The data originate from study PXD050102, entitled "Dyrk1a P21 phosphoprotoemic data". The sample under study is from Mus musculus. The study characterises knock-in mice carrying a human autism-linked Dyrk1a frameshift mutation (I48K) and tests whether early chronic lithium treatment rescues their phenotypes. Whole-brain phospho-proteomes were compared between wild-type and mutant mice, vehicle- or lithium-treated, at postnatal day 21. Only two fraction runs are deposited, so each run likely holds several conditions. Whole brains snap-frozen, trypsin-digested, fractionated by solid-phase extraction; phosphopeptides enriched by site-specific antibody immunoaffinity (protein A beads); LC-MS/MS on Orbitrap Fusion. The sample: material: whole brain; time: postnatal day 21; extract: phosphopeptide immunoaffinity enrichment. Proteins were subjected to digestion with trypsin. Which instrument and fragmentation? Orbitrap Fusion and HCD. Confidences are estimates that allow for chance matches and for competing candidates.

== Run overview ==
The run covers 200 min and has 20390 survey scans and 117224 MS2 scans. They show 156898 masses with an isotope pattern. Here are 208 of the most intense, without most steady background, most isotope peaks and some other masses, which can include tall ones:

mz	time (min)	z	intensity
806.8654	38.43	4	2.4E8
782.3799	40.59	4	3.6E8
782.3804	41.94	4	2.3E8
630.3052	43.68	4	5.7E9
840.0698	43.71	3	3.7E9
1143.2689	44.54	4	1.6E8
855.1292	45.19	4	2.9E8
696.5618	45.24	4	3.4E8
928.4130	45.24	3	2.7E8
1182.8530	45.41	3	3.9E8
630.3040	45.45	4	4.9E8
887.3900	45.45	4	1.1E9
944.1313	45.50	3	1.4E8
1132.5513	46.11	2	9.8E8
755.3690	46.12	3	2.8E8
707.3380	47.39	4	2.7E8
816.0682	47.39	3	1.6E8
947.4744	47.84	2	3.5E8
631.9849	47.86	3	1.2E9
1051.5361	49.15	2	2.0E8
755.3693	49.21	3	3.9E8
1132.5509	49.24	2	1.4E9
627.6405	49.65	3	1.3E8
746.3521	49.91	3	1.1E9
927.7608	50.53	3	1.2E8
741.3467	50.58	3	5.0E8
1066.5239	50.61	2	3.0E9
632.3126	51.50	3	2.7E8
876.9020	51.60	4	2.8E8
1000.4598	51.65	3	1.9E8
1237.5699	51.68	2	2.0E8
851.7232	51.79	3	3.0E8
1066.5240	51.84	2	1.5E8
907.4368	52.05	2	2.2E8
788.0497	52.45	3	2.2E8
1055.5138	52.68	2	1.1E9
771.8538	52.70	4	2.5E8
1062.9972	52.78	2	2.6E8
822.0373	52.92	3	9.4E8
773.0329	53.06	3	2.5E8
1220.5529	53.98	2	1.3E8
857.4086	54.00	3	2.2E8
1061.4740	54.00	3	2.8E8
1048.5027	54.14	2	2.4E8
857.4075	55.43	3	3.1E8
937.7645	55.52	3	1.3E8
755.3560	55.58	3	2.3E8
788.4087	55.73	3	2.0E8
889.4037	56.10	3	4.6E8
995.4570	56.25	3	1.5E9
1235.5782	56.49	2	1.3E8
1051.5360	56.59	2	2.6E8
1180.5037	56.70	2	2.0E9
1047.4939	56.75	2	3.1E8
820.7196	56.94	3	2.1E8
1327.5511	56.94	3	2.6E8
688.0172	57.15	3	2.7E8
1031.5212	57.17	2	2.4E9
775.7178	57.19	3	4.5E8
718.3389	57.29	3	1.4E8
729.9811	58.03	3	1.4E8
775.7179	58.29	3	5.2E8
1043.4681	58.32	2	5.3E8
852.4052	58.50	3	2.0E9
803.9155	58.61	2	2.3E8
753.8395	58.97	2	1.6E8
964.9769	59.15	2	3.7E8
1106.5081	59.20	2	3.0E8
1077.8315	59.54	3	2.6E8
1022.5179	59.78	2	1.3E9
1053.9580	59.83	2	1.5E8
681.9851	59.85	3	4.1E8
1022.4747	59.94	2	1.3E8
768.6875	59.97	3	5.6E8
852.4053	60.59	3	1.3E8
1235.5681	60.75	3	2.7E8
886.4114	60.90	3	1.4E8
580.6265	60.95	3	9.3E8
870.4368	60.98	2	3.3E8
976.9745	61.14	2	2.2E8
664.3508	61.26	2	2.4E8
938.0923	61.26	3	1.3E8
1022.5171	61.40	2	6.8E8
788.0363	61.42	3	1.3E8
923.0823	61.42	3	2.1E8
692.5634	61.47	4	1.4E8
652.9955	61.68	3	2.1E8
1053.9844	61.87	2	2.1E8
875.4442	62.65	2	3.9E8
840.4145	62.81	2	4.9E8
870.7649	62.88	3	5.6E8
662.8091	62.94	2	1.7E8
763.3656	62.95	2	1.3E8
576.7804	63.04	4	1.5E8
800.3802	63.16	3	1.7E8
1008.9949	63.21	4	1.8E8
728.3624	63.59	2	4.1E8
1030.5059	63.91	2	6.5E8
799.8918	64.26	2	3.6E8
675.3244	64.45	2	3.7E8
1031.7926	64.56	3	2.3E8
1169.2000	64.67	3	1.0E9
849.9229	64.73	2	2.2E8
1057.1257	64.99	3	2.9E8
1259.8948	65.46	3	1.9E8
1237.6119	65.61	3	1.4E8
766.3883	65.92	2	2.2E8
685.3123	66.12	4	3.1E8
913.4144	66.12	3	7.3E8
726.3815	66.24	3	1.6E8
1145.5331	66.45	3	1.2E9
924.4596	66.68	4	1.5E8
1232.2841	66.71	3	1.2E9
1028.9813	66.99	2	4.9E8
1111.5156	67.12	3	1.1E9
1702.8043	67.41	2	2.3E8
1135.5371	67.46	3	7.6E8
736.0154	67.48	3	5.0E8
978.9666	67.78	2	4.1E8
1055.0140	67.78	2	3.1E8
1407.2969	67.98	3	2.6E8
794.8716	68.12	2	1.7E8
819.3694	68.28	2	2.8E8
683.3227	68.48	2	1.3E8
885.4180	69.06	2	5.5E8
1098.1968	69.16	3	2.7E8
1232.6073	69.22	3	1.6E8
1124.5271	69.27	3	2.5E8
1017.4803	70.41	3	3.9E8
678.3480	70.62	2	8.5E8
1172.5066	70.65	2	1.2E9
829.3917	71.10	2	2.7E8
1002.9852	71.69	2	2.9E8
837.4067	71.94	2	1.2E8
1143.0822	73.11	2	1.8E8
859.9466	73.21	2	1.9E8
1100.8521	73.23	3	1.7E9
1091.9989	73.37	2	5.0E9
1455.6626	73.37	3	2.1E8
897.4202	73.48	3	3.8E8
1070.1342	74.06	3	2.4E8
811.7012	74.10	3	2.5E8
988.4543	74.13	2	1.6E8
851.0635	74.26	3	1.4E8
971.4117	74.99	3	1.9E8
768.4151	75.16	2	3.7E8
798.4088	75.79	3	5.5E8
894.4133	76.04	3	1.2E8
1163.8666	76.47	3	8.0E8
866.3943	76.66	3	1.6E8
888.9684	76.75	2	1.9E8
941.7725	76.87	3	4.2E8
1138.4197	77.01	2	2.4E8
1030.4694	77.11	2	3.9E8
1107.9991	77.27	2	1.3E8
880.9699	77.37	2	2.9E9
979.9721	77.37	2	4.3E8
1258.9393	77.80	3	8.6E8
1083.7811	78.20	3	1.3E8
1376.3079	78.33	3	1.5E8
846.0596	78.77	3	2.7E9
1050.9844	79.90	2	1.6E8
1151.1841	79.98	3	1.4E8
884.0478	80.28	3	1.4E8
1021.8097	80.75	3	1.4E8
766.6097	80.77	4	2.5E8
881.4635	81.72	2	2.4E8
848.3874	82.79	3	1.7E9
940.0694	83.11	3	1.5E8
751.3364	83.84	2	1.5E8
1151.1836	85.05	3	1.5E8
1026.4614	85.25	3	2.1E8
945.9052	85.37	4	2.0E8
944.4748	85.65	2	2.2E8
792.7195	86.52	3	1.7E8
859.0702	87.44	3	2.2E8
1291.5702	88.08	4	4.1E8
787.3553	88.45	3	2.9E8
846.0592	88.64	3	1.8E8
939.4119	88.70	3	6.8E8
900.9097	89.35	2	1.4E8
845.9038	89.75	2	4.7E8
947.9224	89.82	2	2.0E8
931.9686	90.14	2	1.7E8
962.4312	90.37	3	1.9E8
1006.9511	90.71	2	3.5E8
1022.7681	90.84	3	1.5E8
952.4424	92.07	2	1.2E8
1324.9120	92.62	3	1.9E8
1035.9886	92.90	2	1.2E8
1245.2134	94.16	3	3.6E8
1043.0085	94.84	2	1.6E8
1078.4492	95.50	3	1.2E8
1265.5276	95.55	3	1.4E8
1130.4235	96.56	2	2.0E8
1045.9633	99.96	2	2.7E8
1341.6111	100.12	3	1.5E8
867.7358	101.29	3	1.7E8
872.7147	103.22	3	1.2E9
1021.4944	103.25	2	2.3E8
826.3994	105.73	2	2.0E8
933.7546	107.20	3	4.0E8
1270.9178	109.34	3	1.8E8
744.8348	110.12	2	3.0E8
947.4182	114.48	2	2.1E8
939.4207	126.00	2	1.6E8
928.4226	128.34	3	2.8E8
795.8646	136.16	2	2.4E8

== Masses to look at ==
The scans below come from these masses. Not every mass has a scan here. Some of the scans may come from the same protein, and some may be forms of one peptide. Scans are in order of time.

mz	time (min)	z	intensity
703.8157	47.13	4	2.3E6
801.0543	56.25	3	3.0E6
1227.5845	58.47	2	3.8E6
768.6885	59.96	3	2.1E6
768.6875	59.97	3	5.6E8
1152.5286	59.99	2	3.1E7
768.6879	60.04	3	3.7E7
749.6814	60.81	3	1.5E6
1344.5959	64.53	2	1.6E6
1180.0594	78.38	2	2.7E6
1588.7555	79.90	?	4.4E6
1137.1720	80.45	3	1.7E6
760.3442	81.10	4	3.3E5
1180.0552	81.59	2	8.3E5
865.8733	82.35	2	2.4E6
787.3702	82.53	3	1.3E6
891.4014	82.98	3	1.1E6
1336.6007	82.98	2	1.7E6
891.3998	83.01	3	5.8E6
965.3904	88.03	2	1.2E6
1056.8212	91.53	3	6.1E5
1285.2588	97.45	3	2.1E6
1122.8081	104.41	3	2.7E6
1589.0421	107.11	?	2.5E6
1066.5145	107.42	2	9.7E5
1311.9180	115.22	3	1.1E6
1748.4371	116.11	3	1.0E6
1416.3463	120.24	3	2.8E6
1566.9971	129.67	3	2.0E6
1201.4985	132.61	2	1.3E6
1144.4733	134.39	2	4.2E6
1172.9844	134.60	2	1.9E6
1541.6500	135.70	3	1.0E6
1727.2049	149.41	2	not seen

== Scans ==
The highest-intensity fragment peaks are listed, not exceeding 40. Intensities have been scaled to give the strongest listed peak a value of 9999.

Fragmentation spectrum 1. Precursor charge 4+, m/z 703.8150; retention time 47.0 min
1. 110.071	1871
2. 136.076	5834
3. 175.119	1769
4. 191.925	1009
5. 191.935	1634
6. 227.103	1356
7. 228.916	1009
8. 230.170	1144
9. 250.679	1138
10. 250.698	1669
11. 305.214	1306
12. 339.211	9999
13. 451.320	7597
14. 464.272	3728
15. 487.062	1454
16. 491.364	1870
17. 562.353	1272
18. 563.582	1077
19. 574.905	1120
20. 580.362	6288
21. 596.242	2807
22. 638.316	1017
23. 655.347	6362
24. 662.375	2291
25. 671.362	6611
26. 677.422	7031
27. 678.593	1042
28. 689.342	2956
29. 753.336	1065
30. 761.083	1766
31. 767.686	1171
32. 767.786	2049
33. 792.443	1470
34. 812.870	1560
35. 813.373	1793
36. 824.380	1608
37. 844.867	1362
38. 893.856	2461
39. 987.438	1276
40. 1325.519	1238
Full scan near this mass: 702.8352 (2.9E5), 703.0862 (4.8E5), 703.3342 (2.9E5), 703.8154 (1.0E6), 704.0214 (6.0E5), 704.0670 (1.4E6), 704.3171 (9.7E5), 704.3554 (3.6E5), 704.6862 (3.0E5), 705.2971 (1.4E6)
Labelled peaks:
mz,ion
451.32,y1
580.36,y2
677.42,y3
339.21,y3^2+
792.44,y4
638.32,b3
753.34,b4
824.38,b5
987.44,b6
893.86,b13^2+
596.24,b13^3+
562.35,y2-H2O
689.34,b4-CH4SO
844.87,b13-H3PO4^2+
227.10,internal PE
110.07,imm(H)
136.08,imm(Y)
305.21,tag ion
Candidate: [TMTpro]-M[Oxidation]ADDAYSHHS[Phospho]GVDYADPEK[TMTpro]
Confidence: 0.65
Alternatives: [TMTpro]-M[Oxidation]ADDAYS[Phospho]HHSGVDYADPEK[TMTpro] (0.30)

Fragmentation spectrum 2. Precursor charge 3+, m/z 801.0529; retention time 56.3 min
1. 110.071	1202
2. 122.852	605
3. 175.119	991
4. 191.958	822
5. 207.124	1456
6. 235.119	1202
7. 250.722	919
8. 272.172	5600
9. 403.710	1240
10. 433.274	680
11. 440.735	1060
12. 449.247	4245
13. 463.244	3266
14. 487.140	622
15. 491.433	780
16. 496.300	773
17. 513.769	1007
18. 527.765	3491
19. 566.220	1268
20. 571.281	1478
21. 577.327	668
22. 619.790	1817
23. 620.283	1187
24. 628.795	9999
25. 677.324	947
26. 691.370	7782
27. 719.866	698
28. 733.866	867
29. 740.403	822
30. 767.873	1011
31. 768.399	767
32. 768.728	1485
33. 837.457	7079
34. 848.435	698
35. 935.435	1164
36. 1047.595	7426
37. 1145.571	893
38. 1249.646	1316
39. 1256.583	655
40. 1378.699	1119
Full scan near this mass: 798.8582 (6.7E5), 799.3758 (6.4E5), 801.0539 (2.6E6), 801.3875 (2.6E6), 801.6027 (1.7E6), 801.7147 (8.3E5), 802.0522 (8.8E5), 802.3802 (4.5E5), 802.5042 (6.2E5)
Labelled peaks:
mz,ion
175.12,y1
272.17,y2
935.44,y9
1145.57,y11
433.27,b1
577.33,b3
691.37,b4
463.24,b6^2+
527.77,b7^2+
571.28,b8^2+
1256.58,b9
628.80,b9^2+
677.32,b10^2+
733.87,b11^2+
740.40,y8-H3PO4
837.46,y9-H3PO4
1047.60,y11-H3PO4
1249.65,y13-H3PO4
1378.70,y14-H3PO4
619.79,b9-H2O^2+
620.28,b9-NH3^2+
768.40,p-H3PO4^3+
207.12,internal PH-CO
235.12,internal PH
566.22,internal PHESD
110.07,imm(H)
768.73,p-H3PO4^3+ isotope
Candidate: [TMTpro]-QGSNPHESDPLPGSAALS[Phospho]PR
Confidence: 0.90
Alternatives: [TMTpro]-QGSNPHESDPLPGS[Phospho]AALSPR (0.10)

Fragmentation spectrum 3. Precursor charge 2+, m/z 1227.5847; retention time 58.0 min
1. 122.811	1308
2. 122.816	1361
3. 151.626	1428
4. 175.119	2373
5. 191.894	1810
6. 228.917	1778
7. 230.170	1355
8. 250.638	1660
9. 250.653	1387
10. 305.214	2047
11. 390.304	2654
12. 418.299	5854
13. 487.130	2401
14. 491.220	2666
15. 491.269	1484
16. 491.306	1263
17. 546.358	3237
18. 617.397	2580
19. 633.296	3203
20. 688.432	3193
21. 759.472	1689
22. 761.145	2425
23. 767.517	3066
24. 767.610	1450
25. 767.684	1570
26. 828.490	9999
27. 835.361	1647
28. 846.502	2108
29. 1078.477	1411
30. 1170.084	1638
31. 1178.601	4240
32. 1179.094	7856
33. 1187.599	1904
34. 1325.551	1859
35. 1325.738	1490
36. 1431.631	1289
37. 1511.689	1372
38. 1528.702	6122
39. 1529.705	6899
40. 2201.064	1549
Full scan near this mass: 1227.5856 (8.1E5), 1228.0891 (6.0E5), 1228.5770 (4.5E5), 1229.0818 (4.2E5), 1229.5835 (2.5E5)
Labelled peaks:
mz,ion
175.12,y1
633.30,y6
835.36,y8
1078.48,y11
1528.70,y16
418.30,b1
546.36,b2
617.40,b3
688.43,b4
759.47,b5
828.49,b6-H3PO4
390.30,a1
1178.60,p-H3PO4^2+
305.21,tag ion
1179.09,p-H3PO4^2+ isotope
1529.71,y16 isotope
Candidate: [TMTpro]-IQAAAS[Phospho]PPANATAASDTNAGDR
Confidence: 0.99

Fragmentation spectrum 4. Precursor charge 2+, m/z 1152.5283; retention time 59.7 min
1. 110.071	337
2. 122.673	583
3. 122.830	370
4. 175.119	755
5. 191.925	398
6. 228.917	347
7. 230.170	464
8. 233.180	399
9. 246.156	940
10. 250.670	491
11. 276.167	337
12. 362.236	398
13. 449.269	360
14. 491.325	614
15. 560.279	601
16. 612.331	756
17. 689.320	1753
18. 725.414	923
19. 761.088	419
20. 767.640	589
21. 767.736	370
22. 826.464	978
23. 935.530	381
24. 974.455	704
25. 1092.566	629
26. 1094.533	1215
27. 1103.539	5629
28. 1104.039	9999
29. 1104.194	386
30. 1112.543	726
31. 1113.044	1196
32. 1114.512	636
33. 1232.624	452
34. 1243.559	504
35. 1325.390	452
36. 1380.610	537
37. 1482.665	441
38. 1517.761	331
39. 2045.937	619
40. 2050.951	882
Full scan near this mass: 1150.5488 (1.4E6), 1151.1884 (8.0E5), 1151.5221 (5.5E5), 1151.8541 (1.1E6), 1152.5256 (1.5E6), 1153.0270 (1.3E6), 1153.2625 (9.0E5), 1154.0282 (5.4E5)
Labelled peaks:
mz,ion
175.12,y1
246.16,y2
560.28,y5
689.32,y6
974.46,y9
362.24,b1
449.27,b2
612.33,b3
725.41,b4
826.46,b5
1092.57,b7
1114.51,y11-H3PO4
1243.56,y12-H3PO4
1380.61,y13-H3PO4
1232.62,b9-H3PO4
1517.76,b12-H3PO4
1103.54,p-H3PO4^2+
110.07,imm(H)
1104.04,p-H3PO4^2+ isotope
Candidate: [TMTpro]-GSYLTHEAS[Phospho]GLDEQGEAR
Confidence: 0.99

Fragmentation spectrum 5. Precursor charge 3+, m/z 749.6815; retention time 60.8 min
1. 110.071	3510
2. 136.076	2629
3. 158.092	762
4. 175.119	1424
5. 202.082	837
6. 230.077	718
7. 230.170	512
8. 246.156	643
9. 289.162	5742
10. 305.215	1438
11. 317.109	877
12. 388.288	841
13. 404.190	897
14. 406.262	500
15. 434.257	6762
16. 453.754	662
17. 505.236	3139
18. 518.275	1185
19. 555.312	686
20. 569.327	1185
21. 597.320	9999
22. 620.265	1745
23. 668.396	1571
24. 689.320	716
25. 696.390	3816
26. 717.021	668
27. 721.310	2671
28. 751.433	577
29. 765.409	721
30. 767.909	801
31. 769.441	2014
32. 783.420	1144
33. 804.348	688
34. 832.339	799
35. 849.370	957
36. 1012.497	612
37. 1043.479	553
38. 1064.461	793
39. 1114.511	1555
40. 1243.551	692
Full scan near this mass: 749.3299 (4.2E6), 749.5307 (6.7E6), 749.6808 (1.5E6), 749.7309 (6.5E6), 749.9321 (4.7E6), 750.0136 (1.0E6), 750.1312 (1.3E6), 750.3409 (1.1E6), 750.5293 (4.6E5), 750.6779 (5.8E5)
Against scan 4, the neutral mass is about 57.02 Da lighter. Recurring here: that scan's y1, y2 and y6. Moved by the same mass: scan 4's b3 to 555.31 (b2 here), b4 to 668.40 (b3 here), b5 to 769.44 (b4 here).
Labelled peaks:
mz,ion
175.12,y1
246.16,y2
689.32,y6
804.35,y7
555.31,b2
668.40,b3
769.44,b4
453.75,b5^2+
518.28,b6^2+
158.09,y1-NH3
1043.48,y10-H3PO4
1114.51,y11-H3PO4
1243.55,y12-H3PO4
751.43,b4-H2O
717.02,p-H3PO4^3+
110.07,imm(H)
136.08,imm(Y)
305.22,tag ion
Candidate: [TMTpro]-SYLTHEAS[Phospho]GLDEQGEAR
Confidence: 0.99

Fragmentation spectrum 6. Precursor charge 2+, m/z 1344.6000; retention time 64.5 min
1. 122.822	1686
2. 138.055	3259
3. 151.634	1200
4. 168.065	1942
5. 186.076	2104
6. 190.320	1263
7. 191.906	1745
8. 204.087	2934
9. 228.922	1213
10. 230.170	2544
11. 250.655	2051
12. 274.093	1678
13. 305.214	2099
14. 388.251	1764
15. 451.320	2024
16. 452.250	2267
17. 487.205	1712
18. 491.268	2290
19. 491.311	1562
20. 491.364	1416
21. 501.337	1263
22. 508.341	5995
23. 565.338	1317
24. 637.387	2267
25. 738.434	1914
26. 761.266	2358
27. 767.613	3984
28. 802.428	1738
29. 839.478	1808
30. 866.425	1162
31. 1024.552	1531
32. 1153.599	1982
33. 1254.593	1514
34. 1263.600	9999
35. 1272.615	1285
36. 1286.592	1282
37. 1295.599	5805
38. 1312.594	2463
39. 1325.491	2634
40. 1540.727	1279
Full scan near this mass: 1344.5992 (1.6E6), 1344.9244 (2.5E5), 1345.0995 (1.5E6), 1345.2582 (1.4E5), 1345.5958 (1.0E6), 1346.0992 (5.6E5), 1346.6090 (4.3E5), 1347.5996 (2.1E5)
Labelled peaks:
mz,ion
451.32,y1
508.34,y2
637.39,y3
738.43,y4
839.48,y5
1024.55,y7
1153.60,y8
1540.73,y11
452.25,b1
565.34,b2
866.43,b5
491.31,y2-NH3
501.34,b2-CH4SO
802.43,b5-CH4SO
1295.60,p-H3PO4^2+
1312.59,p-CH4SO^2+
305.21,tag ion
Candidate: [TMTpro]-M[Oxidation]LGEDS[Phospho]DEEEEANTTEGK[TMTpro]
Confidence: 0.99

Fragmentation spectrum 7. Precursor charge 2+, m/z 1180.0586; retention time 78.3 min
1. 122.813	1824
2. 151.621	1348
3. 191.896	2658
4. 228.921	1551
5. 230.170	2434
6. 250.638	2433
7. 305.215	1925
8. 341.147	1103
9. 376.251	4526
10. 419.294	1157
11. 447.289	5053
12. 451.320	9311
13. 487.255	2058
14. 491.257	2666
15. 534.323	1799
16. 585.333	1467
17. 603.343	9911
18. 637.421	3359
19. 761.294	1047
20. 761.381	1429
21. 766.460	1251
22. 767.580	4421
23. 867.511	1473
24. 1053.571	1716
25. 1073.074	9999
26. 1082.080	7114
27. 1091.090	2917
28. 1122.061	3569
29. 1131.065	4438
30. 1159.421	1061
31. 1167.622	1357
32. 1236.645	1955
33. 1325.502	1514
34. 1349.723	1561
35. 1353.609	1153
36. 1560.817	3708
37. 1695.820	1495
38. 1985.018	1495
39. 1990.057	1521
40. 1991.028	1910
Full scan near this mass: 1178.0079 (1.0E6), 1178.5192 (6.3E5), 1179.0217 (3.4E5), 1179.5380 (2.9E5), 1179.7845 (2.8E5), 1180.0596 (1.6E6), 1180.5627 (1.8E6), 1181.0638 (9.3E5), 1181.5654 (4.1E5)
Labelled peaks:
mz,ion
451.32,y1
637.42,y3
766.46,y4
867.51,y5
1053.57,y7
1167.62,y8
376.25,b1
447.29,b2
534.32,b3
1236.65,y9-H3PO4
1349.72,y10-H3PO4
1560.82,y12-H3PO4
603.34,b4-H3PO4
419.29,a2
1131.07,p-H3PO4^2+
305.22,tag ion
Candidate: [TMTpro]-AASS[Phospho]PNLS[Phospho]NGETESVK[TMTpro]
Confidence: 0.99

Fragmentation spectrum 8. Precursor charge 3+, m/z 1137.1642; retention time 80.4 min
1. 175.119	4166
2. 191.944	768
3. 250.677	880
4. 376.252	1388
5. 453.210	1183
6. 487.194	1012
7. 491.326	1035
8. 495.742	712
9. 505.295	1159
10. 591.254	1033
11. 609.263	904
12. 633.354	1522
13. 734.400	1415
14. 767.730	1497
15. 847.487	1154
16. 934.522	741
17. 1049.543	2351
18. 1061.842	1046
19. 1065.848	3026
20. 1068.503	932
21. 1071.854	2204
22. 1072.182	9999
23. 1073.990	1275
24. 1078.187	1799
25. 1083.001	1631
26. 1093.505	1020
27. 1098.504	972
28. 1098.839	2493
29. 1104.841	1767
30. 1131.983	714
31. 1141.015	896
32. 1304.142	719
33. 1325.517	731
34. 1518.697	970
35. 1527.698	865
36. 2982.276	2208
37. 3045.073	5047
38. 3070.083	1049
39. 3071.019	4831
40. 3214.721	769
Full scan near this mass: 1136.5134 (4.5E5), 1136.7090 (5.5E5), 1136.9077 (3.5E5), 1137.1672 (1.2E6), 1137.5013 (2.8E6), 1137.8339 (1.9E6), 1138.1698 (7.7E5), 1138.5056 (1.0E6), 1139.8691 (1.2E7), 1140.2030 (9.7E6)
Labelled peaks:
mz,ion
175.12,y1
453.21,y3
376.25,b1
505.30,b2
633.35,b4
734.40,b5
847.49,b6
934.52,b7
1049.54,b8
609.26,y5-H2O
1131.98,y22-H3PO4^2+
Candidate: [TMTpro]-AEGATLSN[Deamidated]AT[Phospho]GAVES[Phospho]TSQAGDRGSVSSYDR
Confidence: 0.45
Alternatives: [TMTpro]-AEGATLSNAT[Phospho]GAVESTSQAGDRGSVSS[Phospho]YDR picked at isotope +1 (0.05); [TMTpro]-AEGATLSNATGAVES[Phospho]TSQAGDRGSVSS[Phospho]YDR picked at isotope +1 (0.05); [TMTpro]-AEGATLSNATGAVESTS[Phospho]QAGDRGSVSS[Phospho]YDR picked at isotope +1 (0.05)

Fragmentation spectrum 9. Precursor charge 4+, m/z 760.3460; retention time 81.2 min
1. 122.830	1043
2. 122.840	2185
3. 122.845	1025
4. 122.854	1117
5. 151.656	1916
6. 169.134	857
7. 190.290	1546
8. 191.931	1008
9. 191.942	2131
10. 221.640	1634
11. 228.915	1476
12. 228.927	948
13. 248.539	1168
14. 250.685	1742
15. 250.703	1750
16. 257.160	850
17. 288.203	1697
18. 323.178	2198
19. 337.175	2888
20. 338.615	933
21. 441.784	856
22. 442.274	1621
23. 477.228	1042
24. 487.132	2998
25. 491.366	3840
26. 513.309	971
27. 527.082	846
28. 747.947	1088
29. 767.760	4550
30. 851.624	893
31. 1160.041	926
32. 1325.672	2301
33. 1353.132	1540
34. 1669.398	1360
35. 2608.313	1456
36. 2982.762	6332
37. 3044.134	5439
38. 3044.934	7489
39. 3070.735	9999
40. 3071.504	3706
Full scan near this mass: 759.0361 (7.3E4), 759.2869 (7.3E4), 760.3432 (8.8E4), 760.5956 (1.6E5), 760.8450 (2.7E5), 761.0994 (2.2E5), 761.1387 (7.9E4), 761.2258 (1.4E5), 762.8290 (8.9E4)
Labelled peaks: -
Candidate: not identified

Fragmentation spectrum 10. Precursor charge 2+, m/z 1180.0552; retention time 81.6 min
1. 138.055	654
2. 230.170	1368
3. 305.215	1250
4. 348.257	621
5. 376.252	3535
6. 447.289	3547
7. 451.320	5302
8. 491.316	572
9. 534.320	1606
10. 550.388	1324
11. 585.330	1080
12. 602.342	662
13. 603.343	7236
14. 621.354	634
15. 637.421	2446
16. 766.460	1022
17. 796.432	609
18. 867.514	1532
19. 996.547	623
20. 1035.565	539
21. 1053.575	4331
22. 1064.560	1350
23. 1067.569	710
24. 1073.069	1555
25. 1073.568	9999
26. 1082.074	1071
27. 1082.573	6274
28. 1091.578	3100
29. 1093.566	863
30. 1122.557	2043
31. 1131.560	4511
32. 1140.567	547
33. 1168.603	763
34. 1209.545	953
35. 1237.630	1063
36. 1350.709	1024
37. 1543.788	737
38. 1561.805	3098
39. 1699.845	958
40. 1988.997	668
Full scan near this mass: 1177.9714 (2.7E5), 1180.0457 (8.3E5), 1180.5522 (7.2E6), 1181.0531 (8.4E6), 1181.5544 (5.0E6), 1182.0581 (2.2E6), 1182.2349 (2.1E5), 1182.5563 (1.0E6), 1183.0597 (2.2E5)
Same precursor as scan 7, but 3 min later. The peaks in common include scan 7's b1, b2, b3, y1, y3, y4, y5 and y7.
Labelled peaks:
mz,ion
451.32,y1
550.39,y2
637.42,y3
766.46,y4
867.51,y5
996.55,y6
1053.58,y7
376.25,b1
447.29,b2
534.32,b3
1035.57,y7-H2O
603.34,b4-H3PO4
348.26,a1
305.22,tag ion
Candidate: [TMTpro]-AASS[Phospho]PNLS[Phospho]NGETESVK[TMTpro]
Confidence: 0.98

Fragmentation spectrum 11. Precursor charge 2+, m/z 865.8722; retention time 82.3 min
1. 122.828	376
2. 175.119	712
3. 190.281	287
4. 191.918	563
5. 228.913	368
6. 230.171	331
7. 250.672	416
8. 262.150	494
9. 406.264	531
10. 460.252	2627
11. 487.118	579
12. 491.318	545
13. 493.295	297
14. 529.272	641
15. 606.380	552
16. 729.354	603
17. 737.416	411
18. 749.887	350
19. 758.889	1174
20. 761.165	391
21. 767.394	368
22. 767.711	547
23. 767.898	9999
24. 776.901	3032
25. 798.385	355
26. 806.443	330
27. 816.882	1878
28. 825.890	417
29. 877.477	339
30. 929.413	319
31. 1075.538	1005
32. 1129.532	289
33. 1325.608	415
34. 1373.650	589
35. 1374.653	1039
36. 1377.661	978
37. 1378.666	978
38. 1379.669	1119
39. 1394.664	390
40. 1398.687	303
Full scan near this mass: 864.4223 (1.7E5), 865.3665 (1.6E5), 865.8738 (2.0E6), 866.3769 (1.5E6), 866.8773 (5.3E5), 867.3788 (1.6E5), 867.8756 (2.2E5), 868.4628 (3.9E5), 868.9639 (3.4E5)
Labelled peaks:
mz,ion
175.12,y1
262.15,y2
460.25,y4
406.26,b1
493.30,b2
606.38,b3
737.42,b4
529.27,y5-H3PO4
729.35,y7-H3PO4
806.44,b5-H3PO4
877.48,b6-H3PO4
816.88,p-H3PO4^2+
Candidate: [TMTpro]-TSLMS[Phospho]AES[Phospho]PTSR
Confidence: 0.99

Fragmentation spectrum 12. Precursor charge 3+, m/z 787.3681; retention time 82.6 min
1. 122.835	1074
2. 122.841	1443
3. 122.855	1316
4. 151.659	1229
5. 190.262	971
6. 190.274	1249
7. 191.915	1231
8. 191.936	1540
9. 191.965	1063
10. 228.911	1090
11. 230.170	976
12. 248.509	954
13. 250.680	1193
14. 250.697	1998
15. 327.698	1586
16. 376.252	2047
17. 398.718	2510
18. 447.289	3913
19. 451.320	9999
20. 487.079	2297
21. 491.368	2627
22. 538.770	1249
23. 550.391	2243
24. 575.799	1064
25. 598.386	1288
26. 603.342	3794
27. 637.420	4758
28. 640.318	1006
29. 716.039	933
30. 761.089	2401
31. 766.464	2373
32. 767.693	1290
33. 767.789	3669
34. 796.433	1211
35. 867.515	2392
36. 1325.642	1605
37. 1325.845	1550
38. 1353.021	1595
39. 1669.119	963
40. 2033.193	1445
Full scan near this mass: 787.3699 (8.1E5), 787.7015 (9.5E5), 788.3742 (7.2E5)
Labelled peaks:
mz,ion
451.32,y1
550.39,y2
637.42,y3
766.46,y4
867.52,y5
376.25,b1
447.29,b2
575.80,y8-H2O^2+
603.34,b4-H3PO4
Candidate: [TMTpro]-AAS[Phospho]SPNLS[Phospho]N[Deamidated]GETESVK[TMTpro]
Confidence: 0.45
Alternatives: [TMTpro]-AASS[Phospho]PNLS[Phospho]NGETESVK[TMTpro] picked at isotope +1 (0.35)

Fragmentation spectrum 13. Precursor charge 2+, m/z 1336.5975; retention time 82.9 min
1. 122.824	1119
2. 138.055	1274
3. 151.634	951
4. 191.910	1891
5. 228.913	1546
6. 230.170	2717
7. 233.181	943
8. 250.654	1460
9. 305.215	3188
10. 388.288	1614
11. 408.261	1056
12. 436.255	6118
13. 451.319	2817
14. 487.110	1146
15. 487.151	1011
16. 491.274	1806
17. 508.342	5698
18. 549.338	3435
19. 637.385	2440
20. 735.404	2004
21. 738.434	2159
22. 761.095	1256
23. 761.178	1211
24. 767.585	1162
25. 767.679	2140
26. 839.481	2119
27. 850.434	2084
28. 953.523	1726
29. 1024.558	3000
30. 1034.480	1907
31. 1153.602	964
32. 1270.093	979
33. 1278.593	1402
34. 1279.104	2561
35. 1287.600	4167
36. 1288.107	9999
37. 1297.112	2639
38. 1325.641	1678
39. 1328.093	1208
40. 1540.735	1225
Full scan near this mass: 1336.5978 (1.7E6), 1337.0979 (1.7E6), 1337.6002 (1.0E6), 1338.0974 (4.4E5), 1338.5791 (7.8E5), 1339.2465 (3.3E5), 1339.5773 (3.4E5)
Against scan 6, the neutral mass is about 16.00 Da lighter. Shared peaks include scan 6's y1, y2, y3, y4, y5, y7, y8 and y11. Shifted by that mass: that scan's b1 to 436.26, b2 to 549.34, b5 to 850.43.
Labelled peaks:
mz,ion
451.32,y1
508.34,y2
637.39,y3
738.43,y4
839.48,y5
953.52,y6
1024.56,y7
1153.60,y8
1540.74,y11
436.26,b1
549.34,b2
735.40,b4
850.43,b5
1034.48,b7-H3PO4
408.26,a1
1287.60,p-H3PO4^2+
1328.09,p-NH3^2+
305.22,tag ion
1288.11,p-H3PO4^2+ isotope
Candidate: [TMTpro]-MLGEDS[Phospho]DEEEEANTTEGK[TMTpro]
Confidence: 0.99

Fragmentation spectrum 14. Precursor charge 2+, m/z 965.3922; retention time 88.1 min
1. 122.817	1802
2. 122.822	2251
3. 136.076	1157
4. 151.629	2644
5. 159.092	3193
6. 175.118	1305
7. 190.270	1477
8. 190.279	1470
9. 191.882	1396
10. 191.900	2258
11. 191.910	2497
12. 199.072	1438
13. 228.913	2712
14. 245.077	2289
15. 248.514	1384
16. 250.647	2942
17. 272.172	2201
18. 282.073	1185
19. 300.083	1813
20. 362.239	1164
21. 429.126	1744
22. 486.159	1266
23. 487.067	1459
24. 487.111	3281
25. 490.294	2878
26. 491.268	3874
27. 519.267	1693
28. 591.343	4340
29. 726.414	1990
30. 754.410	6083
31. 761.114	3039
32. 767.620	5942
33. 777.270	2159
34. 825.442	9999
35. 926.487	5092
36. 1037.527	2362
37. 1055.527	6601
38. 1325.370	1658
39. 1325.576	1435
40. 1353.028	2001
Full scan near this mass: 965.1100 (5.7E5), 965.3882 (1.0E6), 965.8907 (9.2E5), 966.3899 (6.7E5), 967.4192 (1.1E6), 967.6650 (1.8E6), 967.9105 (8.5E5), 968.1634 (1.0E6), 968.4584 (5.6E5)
Labelled peaks:
mz,ion
362.24,b1
490.29,b2
591.34,b3
754.41,b4
825.44,b5
926.49,b6
1055.53,b7
777.27,y7-H3PO4
1037.53,b7-H2O
726.41,a4
245.08,internal DE
136.08,imm(Y)
159.09,imm(W)
Candidate: [TMTpro]-GQTYATEWS[Phospho]DDESG
Confidence: 0.80
Alternatives: [TMTpro]-GQTYATEWSDDES[Phospho]G (0.15)

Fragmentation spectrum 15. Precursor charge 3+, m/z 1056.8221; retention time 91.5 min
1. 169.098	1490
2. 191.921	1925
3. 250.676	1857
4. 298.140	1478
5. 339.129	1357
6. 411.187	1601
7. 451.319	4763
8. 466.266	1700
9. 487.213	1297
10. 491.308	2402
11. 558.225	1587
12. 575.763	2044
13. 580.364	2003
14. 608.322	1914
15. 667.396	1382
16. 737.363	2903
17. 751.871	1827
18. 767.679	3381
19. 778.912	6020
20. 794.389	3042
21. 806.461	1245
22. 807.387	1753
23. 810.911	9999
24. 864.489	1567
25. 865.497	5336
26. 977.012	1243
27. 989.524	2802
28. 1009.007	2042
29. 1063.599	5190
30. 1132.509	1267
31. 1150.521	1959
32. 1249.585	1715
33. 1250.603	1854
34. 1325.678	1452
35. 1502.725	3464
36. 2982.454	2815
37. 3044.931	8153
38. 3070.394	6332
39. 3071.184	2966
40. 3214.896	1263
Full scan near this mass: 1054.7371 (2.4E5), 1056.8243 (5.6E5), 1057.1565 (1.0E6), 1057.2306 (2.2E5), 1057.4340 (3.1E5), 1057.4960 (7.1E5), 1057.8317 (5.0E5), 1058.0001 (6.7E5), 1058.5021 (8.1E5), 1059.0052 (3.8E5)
Labelled peaks:
mz,ion
451.32,y1
580.36,y2
806.46,y4
608.32,b3
737.36,b4
794.39,b5
1150.52,b9
1249.59,b10
989.52,y7-H3PO4
1502.73,y12-H3PO4
751.87,y12-H3PO4^2+
1132.51,b9-H2O
298.14,internal PAE
Candidate: [TMTpro]-SSEEGPGDSVFTAPAESEGS[Phospho]GPEEK[TMTpro]
Confidence: 0.85

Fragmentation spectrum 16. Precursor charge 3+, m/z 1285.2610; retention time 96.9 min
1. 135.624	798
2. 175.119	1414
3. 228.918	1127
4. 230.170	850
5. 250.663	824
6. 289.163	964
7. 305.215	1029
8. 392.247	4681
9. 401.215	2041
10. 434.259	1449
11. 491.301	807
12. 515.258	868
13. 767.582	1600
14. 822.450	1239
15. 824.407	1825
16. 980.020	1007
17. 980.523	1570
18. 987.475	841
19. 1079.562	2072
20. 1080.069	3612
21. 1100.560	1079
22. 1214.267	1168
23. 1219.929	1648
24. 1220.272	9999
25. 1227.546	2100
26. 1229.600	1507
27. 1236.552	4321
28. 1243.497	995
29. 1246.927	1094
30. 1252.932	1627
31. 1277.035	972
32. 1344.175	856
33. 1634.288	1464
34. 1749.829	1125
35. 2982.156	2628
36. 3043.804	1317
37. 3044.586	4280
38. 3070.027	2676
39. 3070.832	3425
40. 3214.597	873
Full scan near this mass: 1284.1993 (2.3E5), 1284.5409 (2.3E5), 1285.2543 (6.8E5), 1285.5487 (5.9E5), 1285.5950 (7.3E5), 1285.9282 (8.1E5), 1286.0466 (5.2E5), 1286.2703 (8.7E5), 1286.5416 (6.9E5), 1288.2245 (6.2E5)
Labelled peaks:
mz,ion
175.12,y1
289.16,y2
515.26,y4
822.45,y7
980.02,y17^2+
1079.56,y19^2+
392.25,b1
305.22,tag ion
980.52,y17^2+ isotope
1080.07,y19^2+ isotope
Candidate: [TMTpro]-SPS[Phospho]SES[Phospho]EAENVDAQPQSTVRPEEIPPIPENR
Confidence: 0.25
Alternatives: [TMTpro]-SPS[Phospho]S[Phospho]ESEAENVDAQPQSTVRPEEIPPIPENR (0.15); [TMTpro]-SPSS[Phospho]ES[Phospho]EAENVDAQPQSTVRPEEIPPIPENR (0.15)

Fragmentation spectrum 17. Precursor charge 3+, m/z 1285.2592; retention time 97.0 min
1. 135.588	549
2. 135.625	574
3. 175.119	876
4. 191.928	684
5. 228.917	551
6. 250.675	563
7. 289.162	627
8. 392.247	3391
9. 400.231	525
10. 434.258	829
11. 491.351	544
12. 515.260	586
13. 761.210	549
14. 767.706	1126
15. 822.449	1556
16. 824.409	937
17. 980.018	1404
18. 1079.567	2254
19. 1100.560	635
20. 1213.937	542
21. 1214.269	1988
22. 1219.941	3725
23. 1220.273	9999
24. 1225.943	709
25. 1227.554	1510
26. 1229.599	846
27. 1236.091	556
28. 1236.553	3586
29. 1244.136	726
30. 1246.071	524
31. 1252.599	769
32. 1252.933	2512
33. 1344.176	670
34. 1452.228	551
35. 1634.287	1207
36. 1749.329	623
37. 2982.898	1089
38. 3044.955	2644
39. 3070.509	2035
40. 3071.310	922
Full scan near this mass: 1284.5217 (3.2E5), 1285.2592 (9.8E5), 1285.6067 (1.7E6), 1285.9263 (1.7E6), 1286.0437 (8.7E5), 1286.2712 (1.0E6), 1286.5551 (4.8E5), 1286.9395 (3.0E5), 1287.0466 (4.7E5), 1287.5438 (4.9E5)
Labelled peaks:
mz,ion
175.12,y1
289.16,y2
515.26,y4
822.45,y7
980.02,y17^2+
1079.57,y19^2+
392.25,b1
1252.60,p-H3PO4^3+
1252.93,p-H3PO4^3+ isotope
Candidate: [TMTpro]-SPS[Phospho]SES[Phospho]EAENVDAQPQSTVRPEEIPPIPENR
Confidence: 0.25
Alternatives: [TMTpro]-SPSS[Phospho]ES[Phospho]EAENVDAQPQSTVRPEEIPPIPENR (0.15); [TMTpro]-SPS[Phospho]S[Phospho]ESEAENVDAQPQSTVRPEEIPPIPENR (0.15)

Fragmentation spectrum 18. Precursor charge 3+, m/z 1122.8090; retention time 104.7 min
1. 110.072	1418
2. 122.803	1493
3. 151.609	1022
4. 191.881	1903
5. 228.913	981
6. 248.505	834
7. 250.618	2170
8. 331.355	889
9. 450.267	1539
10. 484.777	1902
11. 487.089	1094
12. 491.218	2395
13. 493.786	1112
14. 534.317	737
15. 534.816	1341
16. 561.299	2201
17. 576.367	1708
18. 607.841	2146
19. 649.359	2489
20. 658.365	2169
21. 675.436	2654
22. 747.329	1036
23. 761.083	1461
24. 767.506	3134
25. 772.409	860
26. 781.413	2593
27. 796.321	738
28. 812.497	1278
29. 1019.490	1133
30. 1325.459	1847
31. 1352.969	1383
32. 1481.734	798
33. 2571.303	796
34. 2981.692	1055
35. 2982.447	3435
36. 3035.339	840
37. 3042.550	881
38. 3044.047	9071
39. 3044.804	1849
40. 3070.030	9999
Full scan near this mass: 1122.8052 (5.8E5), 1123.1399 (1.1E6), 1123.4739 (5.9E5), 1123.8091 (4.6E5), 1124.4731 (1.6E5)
Labelled peaks:
mz,ion
561.30,y5
576.37,b3
675.44,b4
812.50,b5
450.27,b6^2+
493.79,b7^2+
607.84,b9^2+
658.37,b10^2+
484.78,b7-H2O^2+
534.32,b8-H2O^2+
649.36,b10-H2O^2+
781.41,b12-H3PO4^2+
110.07,imm(H)
Candidate: [TMTpro]-SALVHSSVETYT[Phospho]PPDT[Phospho]SSAS[Phospho]EDEGSLR
Confidence: 0.30
Alternatives: [TMTpro]-SALVHSSVETYT[Phospho]PPDT[Phospho]SS[Phospho]ASEDEGSLR (0.25); [TMTpro]-SALVHSSVETYT[Phospho]PPDT[Phospho]S[Phospho]SASEDEGSLR (0.25)

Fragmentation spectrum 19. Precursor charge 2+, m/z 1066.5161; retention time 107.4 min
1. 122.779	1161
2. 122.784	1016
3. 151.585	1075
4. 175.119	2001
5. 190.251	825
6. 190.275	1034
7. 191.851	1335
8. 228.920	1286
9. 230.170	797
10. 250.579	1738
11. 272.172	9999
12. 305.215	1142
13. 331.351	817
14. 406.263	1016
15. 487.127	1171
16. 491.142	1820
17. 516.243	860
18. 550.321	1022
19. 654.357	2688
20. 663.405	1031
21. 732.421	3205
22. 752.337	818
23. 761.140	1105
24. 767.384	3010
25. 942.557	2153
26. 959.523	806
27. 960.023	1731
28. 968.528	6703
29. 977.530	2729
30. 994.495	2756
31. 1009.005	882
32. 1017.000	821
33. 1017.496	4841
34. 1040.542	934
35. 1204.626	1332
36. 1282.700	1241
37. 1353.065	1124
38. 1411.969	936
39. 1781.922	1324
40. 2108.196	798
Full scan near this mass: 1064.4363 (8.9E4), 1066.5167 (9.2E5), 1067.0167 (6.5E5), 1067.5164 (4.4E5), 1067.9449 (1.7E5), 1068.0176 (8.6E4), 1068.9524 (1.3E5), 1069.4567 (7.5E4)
Labelled peaks:
mz,ion
175.12,y1
272.17,y2
752.34,y6
406.26,b1
550.32,b3
663.41,b4
1040.54,b7
654.36,y6-H3PO4
994.50,y9-H3PO4
1204.63,y11-H3PO4
732.42,b5-H3PO4
942.56,b7-H3PO4
1282.70,b10-H3PO4
305.22,tag ion
Candidate: [TMTpro]-TSGIS[Phospho]PLPQDGELT[Phospho]PR
Confidence: 0.90

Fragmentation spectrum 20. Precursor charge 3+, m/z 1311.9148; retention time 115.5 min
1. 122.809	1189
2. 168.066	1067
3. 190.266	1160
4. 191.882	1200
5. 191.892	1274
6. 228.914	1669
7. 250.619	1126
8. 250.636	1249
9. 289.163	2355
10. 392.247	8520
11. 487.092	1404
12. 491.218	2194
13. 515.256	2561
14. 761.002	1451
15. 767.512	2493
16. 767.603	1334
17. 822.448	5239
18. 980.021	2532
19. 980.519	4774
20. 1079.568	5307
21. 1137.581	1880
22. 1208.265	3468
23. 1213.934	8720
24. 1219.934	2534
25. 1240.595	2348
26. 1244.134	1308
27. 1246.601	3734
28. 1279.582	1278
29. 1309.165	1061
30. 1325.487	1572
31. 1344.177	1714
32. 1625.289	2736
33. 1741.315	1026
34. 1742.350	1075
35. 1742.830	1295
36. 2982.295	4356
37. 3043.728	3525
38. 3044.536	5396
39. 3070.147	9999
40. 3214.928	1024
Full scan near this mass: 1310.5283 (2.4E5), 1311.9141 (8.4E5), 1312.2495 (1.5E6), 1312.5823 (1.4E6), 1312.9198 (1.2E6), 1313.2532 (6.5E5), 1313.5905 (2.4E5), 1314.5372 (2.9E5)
Labelled peaks:
mz,ion
289.16,y2
515.26,y4
822.45,y7
980.02,y17^2+
1079.57,y19^2+
392.25,b1
980.52,y17^2+ isotope
Candidate: [TMTpro]-SPS[Phospho]S[Phospho]ES[Phospho]EAENVDAQPQSTVRPEEIPPIPENR
Confidence: 0.50

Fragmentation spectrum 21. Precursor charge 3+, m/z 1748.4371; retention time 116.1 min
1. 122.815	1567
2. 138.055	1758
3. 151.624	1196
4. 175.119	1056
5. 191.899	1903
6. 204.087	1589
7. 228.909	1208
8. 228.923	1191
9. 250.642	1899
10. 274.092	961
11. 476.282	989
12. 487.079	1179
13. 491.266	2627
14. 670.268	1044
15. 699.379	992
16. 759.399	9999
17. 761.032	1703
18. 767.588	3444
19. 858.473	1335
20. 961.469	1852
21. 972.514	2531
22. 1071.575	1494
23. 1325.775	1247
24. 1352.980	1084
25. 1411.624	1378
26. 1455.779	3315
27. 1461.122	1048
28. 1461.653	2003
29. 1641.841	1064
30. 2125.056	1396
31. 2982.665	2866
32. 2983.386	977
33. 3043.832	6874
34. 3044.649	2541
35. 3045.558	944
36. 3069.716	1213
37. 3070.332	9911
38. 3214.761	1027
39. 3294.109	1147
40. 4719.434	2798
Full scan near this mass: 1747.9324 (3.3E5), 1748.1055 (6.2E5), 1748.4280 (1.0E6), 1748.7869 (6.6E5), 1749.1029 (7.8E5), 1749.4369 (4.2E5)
Labelled peaks:
mz,ion
175.12,y1
476.28,y4
759.40,y7
858.47,y8
972.51,y9
1071.58,y10
1455.78,y14
1641.84,y16
2125.06,y20
699.38,b7^2+
961.47,b11-H3PO4^2+
670.27,internal PEQEGE
Candidate: [TMTpro]-GEK[TMTpro]DETEYEYS[Phospho]GS[Phospho]EEEEEEVPEQEGEPSSIVNVPGESTLR picked at isotope +2
Confidence: 0.60
Alternatives: [TMTpro]-GEK[TMTpro]DETEY[Phospho]EYS[Phospho]GSEEEEEEVPEQEGEPSSIVNVPGESTLR picked at isotope +2 (0.05); [TMTpro]-GEK[TMTpro]DETEY[Phospho]EYSGS[Phospho]EEEEEEVPEQEGEPSSIVNVPGESTLR picked at isotope +2 (0.05); [TMTpro]-GEK[TMTpro]DETEYEY[Phospho]S[Phospho]GSEEEEEEVPEQEGEPSSIVNVPGESTLR picked at isotope +2 (0.05)

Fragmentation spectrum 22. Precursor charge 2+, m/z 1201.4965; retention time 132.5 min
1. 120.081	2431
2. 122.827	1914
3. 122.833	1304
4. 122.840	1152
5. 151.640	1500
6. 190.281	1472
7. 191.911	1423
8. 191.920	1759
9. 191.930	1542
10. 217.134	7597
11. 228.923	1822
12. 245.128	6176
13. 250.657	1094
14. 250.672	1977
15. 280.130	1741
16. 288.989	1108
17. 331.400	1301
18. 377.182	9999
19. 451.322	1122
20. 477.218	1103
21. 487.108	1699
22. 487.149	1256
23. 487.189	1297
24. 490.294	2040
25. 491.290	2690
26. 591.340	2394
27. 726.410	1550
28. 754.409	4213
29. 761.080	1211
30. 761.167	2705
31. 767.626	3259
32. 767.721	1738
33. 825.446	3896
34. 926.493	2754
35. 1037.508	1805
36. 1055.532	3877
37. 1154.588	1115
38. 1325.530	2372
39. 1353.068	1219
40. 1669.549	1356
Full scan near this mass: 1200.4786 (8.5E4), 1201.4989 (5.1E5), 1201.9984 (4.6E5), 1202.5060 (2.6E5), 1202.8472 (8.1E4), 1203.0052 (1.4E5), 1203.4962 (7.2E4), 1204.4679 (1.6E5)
Labelled peaks:
mz,ion
280.13,y3
377.18,y4
490.29,b2
591.34,b3
754.41,b4
825.45,b5
926.49,b6
1055.53,b7
726.41,a4
120.08,imm(F)
Candidate: [TMTpro]-GQTYATEWS[Phospho]DDESGNPFGG
Confidence: 0.55
Alternatives: [TMTpro]-GQTYATEWSDDES[Phospho]GNPFGG (0.35)

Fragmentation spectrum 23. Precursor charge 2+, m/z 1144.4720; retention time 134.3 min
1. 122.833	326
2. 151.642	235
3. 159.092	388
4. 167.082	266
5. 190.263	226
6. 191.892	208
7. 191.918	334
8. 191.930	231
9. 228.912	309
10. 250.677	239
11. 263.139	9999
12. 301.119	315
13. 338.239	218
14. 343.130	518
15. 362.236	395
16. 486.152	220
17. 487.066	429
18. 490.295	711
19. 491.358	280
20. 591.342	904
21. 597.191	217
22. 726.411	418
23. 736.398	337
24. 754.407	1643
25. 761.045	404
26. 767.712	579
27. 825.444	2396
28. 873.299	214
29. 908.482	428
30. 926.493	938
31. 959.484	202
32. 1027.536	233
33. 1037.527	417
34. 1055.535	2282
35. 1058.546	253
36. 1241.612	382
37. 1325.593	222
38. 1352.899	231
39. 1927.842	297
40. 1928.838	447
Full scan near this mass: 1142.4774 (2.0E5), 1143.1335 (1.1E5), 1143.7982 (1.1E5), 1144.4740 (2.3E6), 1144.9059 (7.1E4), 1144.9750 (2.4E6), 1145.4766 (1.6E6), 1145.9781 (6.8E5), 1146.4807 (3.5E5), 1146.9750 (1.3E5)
Labelled peaks:
mz,ion
263.14,y2
362.24,b1
490.30,b2
591.34,b3
754.41,b4
825.44,b5
926.49,b6
1055.54,b7
1241.61,b8
736.40,b4-H2O
908.48,b6-H2O
1037.53,b7-H2O
1927.84,b15-H3PO4
726.41,a4
1027.54,a7
159.09,imm(W)
1928.84,b15-H3PO4 isotope
Candidate: [TMTpro]-GQTYATEWSDDES[Phospho]GNPF
Confidence: 0.50
Alternatives: [TMTpro]-GQTYATEWS[Phospho]DDESGNPF (0.45)

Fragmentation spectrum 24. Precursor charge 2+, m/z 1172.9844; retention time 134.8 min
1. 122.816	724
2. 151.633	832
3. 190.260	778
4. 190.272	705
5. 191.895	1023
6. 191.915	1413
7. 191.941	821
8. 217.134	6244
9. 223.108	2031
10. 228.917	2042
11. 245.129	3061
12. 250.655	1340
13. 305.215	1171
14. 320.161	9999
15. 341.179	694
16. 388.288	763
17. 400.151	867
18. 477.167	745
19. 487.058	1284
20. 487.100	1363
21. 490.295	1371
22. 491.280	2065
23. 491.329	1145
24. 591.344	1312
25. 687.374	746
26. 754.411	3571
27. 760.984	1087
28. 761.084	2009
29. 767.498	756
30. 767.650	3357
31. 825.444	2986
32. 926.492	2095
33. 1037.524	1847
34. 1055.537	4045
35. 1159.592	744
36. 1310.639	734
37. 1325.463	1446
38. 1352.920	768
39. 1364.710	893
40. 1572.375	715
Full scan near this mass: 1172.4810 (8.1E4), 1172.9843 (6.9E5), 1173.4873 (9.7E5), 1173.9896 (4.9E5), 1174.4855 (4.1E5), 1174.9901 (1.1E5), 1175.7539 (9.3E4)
Labelled peaks:
mz,ion
223.11,y2
320.16,y3
490.30,b2
591.34,b3
754.41,b4
825.44,b5
926.49,b6
1055.54,b7
1037.52,b7-H2O
1310.64,b9-H3PO4
217.13,internal PF-CO
245.13,internal PF
305.22,tag ion
Candidate: [TMTpro]-GQTYATEWS[Phospho]DDESGNPFG
Confidence: 0.70
Alternatives: [TMTpro]-GQTYATEWSDDES[Phospho]GNPFG (0.30)

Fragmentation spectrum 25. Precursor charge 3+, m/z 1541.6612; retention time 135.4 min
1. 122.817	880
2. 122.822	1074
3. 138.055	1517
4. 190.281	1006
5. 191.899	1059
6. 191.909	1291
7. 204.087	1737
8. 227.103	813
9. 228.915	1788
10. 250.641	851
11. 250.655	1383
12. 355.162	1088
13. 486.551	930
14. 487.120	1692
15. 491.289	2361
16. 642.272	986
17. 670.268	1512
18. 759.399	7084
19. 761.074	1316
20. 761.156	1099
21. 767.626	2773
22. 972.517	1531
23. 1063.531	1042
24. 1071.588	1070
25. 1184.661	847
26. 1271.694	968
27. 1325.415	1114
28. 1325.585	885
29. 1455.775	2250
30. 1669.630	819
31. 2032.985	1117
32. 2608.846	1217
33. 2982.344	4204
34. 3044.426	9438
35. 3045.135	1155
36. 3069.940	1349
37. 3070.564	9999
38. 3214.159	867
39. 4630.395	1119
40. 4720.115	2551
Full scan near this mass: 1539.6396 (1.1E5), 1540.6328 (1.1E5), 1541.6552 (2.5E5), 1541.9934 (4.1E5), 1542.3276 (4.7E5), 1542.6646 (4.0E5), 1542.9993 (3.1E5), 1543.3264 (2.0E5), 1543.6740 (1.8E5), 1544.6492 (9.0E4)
Labelled peaks:
mz,ion
759.40,y7
972.52,y9
1071.59,y10
1184.66,y11
1271.69,y12
1455.78,y14
Candidate: [TMTpro]-DETEY[Phospho]EYS[Phospho]GSEEEEEEVPEQEGEPSSIVNVPGESTLR
Confidence: 0.15
Alternatives: [TMTpro]-DETEY[Phospho]EYSGS[Phospho]EEEEEEVPEQEGEPSSIVNVPGESTLR (0.10); [TMTpro]-DETEY[Phospho]EY[Phospho]SGSEEEEEEVPEQEGEPSSIVNVPGESTLR (0.10); [TMTpro]-DET[Phospho]EY[Phospho]EYSGSEEEEEEVPEQEGEPSSIVNVPGESTLR (0.05)

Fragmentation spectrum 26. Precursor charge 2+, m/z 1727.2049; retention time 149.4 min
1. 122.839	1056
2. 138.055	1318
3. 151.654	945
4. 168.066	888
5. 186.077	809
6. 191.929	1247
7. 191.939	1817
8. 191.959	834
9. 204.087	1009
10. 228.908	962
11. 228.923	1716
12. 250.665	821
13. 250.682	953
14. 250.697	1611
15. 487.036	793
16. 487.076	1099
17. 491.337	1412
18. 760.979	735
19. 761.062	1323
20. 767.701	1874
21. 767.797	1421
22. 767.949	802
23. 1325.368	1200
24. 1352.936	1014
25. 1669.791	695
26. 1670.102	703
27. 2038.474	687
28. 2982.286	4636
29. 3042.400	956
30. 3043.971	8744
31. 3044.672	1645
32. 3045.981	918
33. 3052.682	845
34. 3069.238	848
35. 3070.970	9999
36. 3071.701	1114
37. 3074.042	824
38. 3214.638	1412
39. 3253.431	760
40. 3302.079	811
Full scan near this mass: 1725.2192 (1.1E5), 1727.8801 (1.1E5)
Labelled peaks: -
Candidate: unassigned

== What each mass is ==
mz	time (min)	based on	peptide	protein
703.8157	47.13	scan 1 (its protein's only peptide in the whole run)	[TMTpro]-M[Oxidation]ADDAYSHHS[Phospho]GVDYADPEK[TMTpro] (site uncertain)	Cav2 (rests on one peptide)
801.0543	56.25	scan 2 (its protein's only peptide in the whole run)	[TMTpro]-QGSNPHESDPLPGSAALS[Phospho]PR (site uncertain)	Dlx6 (rests on one peptide)
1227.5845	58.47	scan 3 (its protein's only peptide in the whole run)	[TMTpro]-IQAAAS[Phospho]PPANATAASDTNAGDR	Gsk3b (rests on one peptide)
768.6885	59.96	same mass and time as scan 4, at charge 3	[TMTpro]-GSYLTHEAS[Phospho]GLDEQGEAR	Cadm4
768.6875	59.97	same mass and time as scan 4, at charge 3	[TMTpro]-GSYLTHEAS[Phospho]GLDEQGEAR	Cadm4
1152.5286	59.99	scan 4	[TMTpro]-GSYLTHEAS[Phospho]GLDEQGEAR	Cadm4
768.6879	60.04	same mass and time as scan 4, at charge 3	[TMTpro]-GSYLTHEAS[Phospho]GLDEQGEAR	Cadm4
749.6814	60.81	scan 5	[TMTpro]-SYLTHEAS[Phospho]GLDEQGEAR	Cadm4
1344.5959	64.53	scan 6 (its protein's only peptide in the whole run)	[TMTpro]-M[Oxidation]LGEDS[Phospho]DEEEEANTTEGK[TMTpro]	Slc4a1ap (rests on one peptide)
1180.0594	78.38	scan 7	[TMTpro]-AASS[Phospho]PNLS[Phospho]NGETESVK[TMTpro]	Map4k4
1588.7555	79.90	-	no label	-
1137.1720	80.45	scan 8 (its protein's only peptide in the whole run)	[TMTpro]-AEGATLSN[Deamidated]AT[Phospho]GAVES[Phospho]TSQAGDRGSVSSYDR (only a guess)	Pacsin1, if the peptide is right (rests on one peptide)
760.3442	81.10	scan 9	no label	-
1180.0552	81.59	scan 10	[TMTpro]-AASS[Phospho]PNLS[Phospho]NGETESVK[TMTpro]	Map4k4
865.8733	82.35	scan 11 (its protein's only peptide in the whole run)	[TMTpro]-TSLMS[Phospho]AES[Phospho]PTSR	Psen2 (rests on one peptide)
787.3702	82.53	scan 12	[TMTpro]-AAS[Phospho]SPNLS[Phospho]N[Deamidated]GETESVK[TMTpro] (modification uncertain)	Map4k4
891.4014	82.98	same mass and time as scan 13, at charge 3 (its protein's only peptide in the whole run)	[TMTpro]-MLGEDS[Phospho]DEEEEANTTEGK[TMTpro]	Slc4a1ap (rests on one peptide)
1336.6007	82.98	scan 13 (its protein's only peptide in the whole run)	[TMTpro]-MLGEDS[Phospho]DEEEEANTTEGK[TMTpro]	Slc4a1ap (rests on one peptide)
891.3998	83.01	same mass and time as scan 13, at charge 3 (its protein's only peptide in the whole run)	[TMTpro]-MLGEDS[Phospho]DEEEEANTTEGK[TMTpro]	Slc4a1ap (rests on one peptide)
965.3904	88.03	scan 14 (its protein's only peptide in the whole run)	[TMTpro]-GQTYATEWS[Phospho]DDESG (site uncertain)	Pacsin1 (rests on one peptide)
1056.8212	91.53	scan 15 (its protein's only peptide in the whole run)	[TMTpro]-SSEEGPGDSVFTAPAESEGS[Phospho]GPEEK[TMTpro]	Stac2 (rests on one peptide)
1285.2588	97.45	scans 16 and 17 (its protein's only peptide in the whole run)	[TMTpro]-SPS[Phospho]SES[Phospho]EAENVDAQPQSTVRPEEIPPIPENR (only a guess)	Ppig, if the peptide is right (rests on one peptide)
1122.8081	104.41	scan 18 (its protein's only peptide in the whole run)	[TMTpro]-SALVHSSVETYT[Phospho]PPDT[Phospho]SSAS[Phospho]EDEGSLR (site uncertain)	Dip2a (rests on one peptide)
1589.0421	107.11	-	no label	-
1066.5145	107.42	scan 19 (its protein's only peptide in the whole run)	[TMTpro]-TSGIS[Phospho]PLPQDGELT[Phospho]PR	Rnf130 (rests on one peptide)
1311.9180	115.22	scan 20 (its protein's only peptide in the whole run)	[TMTpro]-SPS[Phospho]S[Phospho]ES[Phospho]EAENVDAQPQSTVRPEEIPPIPENR (only a guess)	Ppig, if the peptide is right (rests on one peptide)
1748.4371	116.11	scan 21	[TMTpro]-GEK[TMTpro]DETEYEYS[Phospho]GS[Phospho]EEEEEEVPEQEGEPSSIVNVPGESTLR picked at isotope +2 (uncertain)	Map4k4, if the peptide is right
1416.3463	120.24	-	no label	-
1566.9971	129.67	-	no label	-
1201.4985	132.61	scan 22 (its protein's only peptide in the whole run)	[TMTpro]-GQTYATEWS[Phospho]DDESGNPFGG (site uncertain)	Pacsin1 (rests on one peptide)
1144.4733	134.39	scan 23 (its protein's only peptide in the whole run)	[TMTpro]-GQTYATEWSDDES[Phospho]GNPF (site uncertain)	Pacsin1 (rests on one peptide)
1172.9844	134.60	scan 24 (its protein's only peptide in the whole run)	[TMTpro]-GQTYATEWS[Phospho]DDESGNPFG (site uncertain)	Pacsin1 (rests on one peptide)
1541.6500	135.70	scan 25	[TMTpro]-DETEY[Phospho]EYS[Phospho]GSEEEEEEVPEQEGEPSSIVNVPGESTLR (only a guess)	Map4k4, if the peptide is right
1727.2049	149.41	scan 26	no label	-

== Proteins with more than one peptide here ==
- Scans 4 and 5: 2 peptides of Cell adhesion molecule 4 (Cadm4, Q8R464). These scans cover residues 353-370 of its 388 residues.
- Scans 14, 22, 23 and 24: 4 peptides of Protein kinase C and casein kinase substrate in neurons protein 1 (Pacsin1, Q61644). These scans cover residues 350-368 of its 441 residues. Scan 8 may belong here too.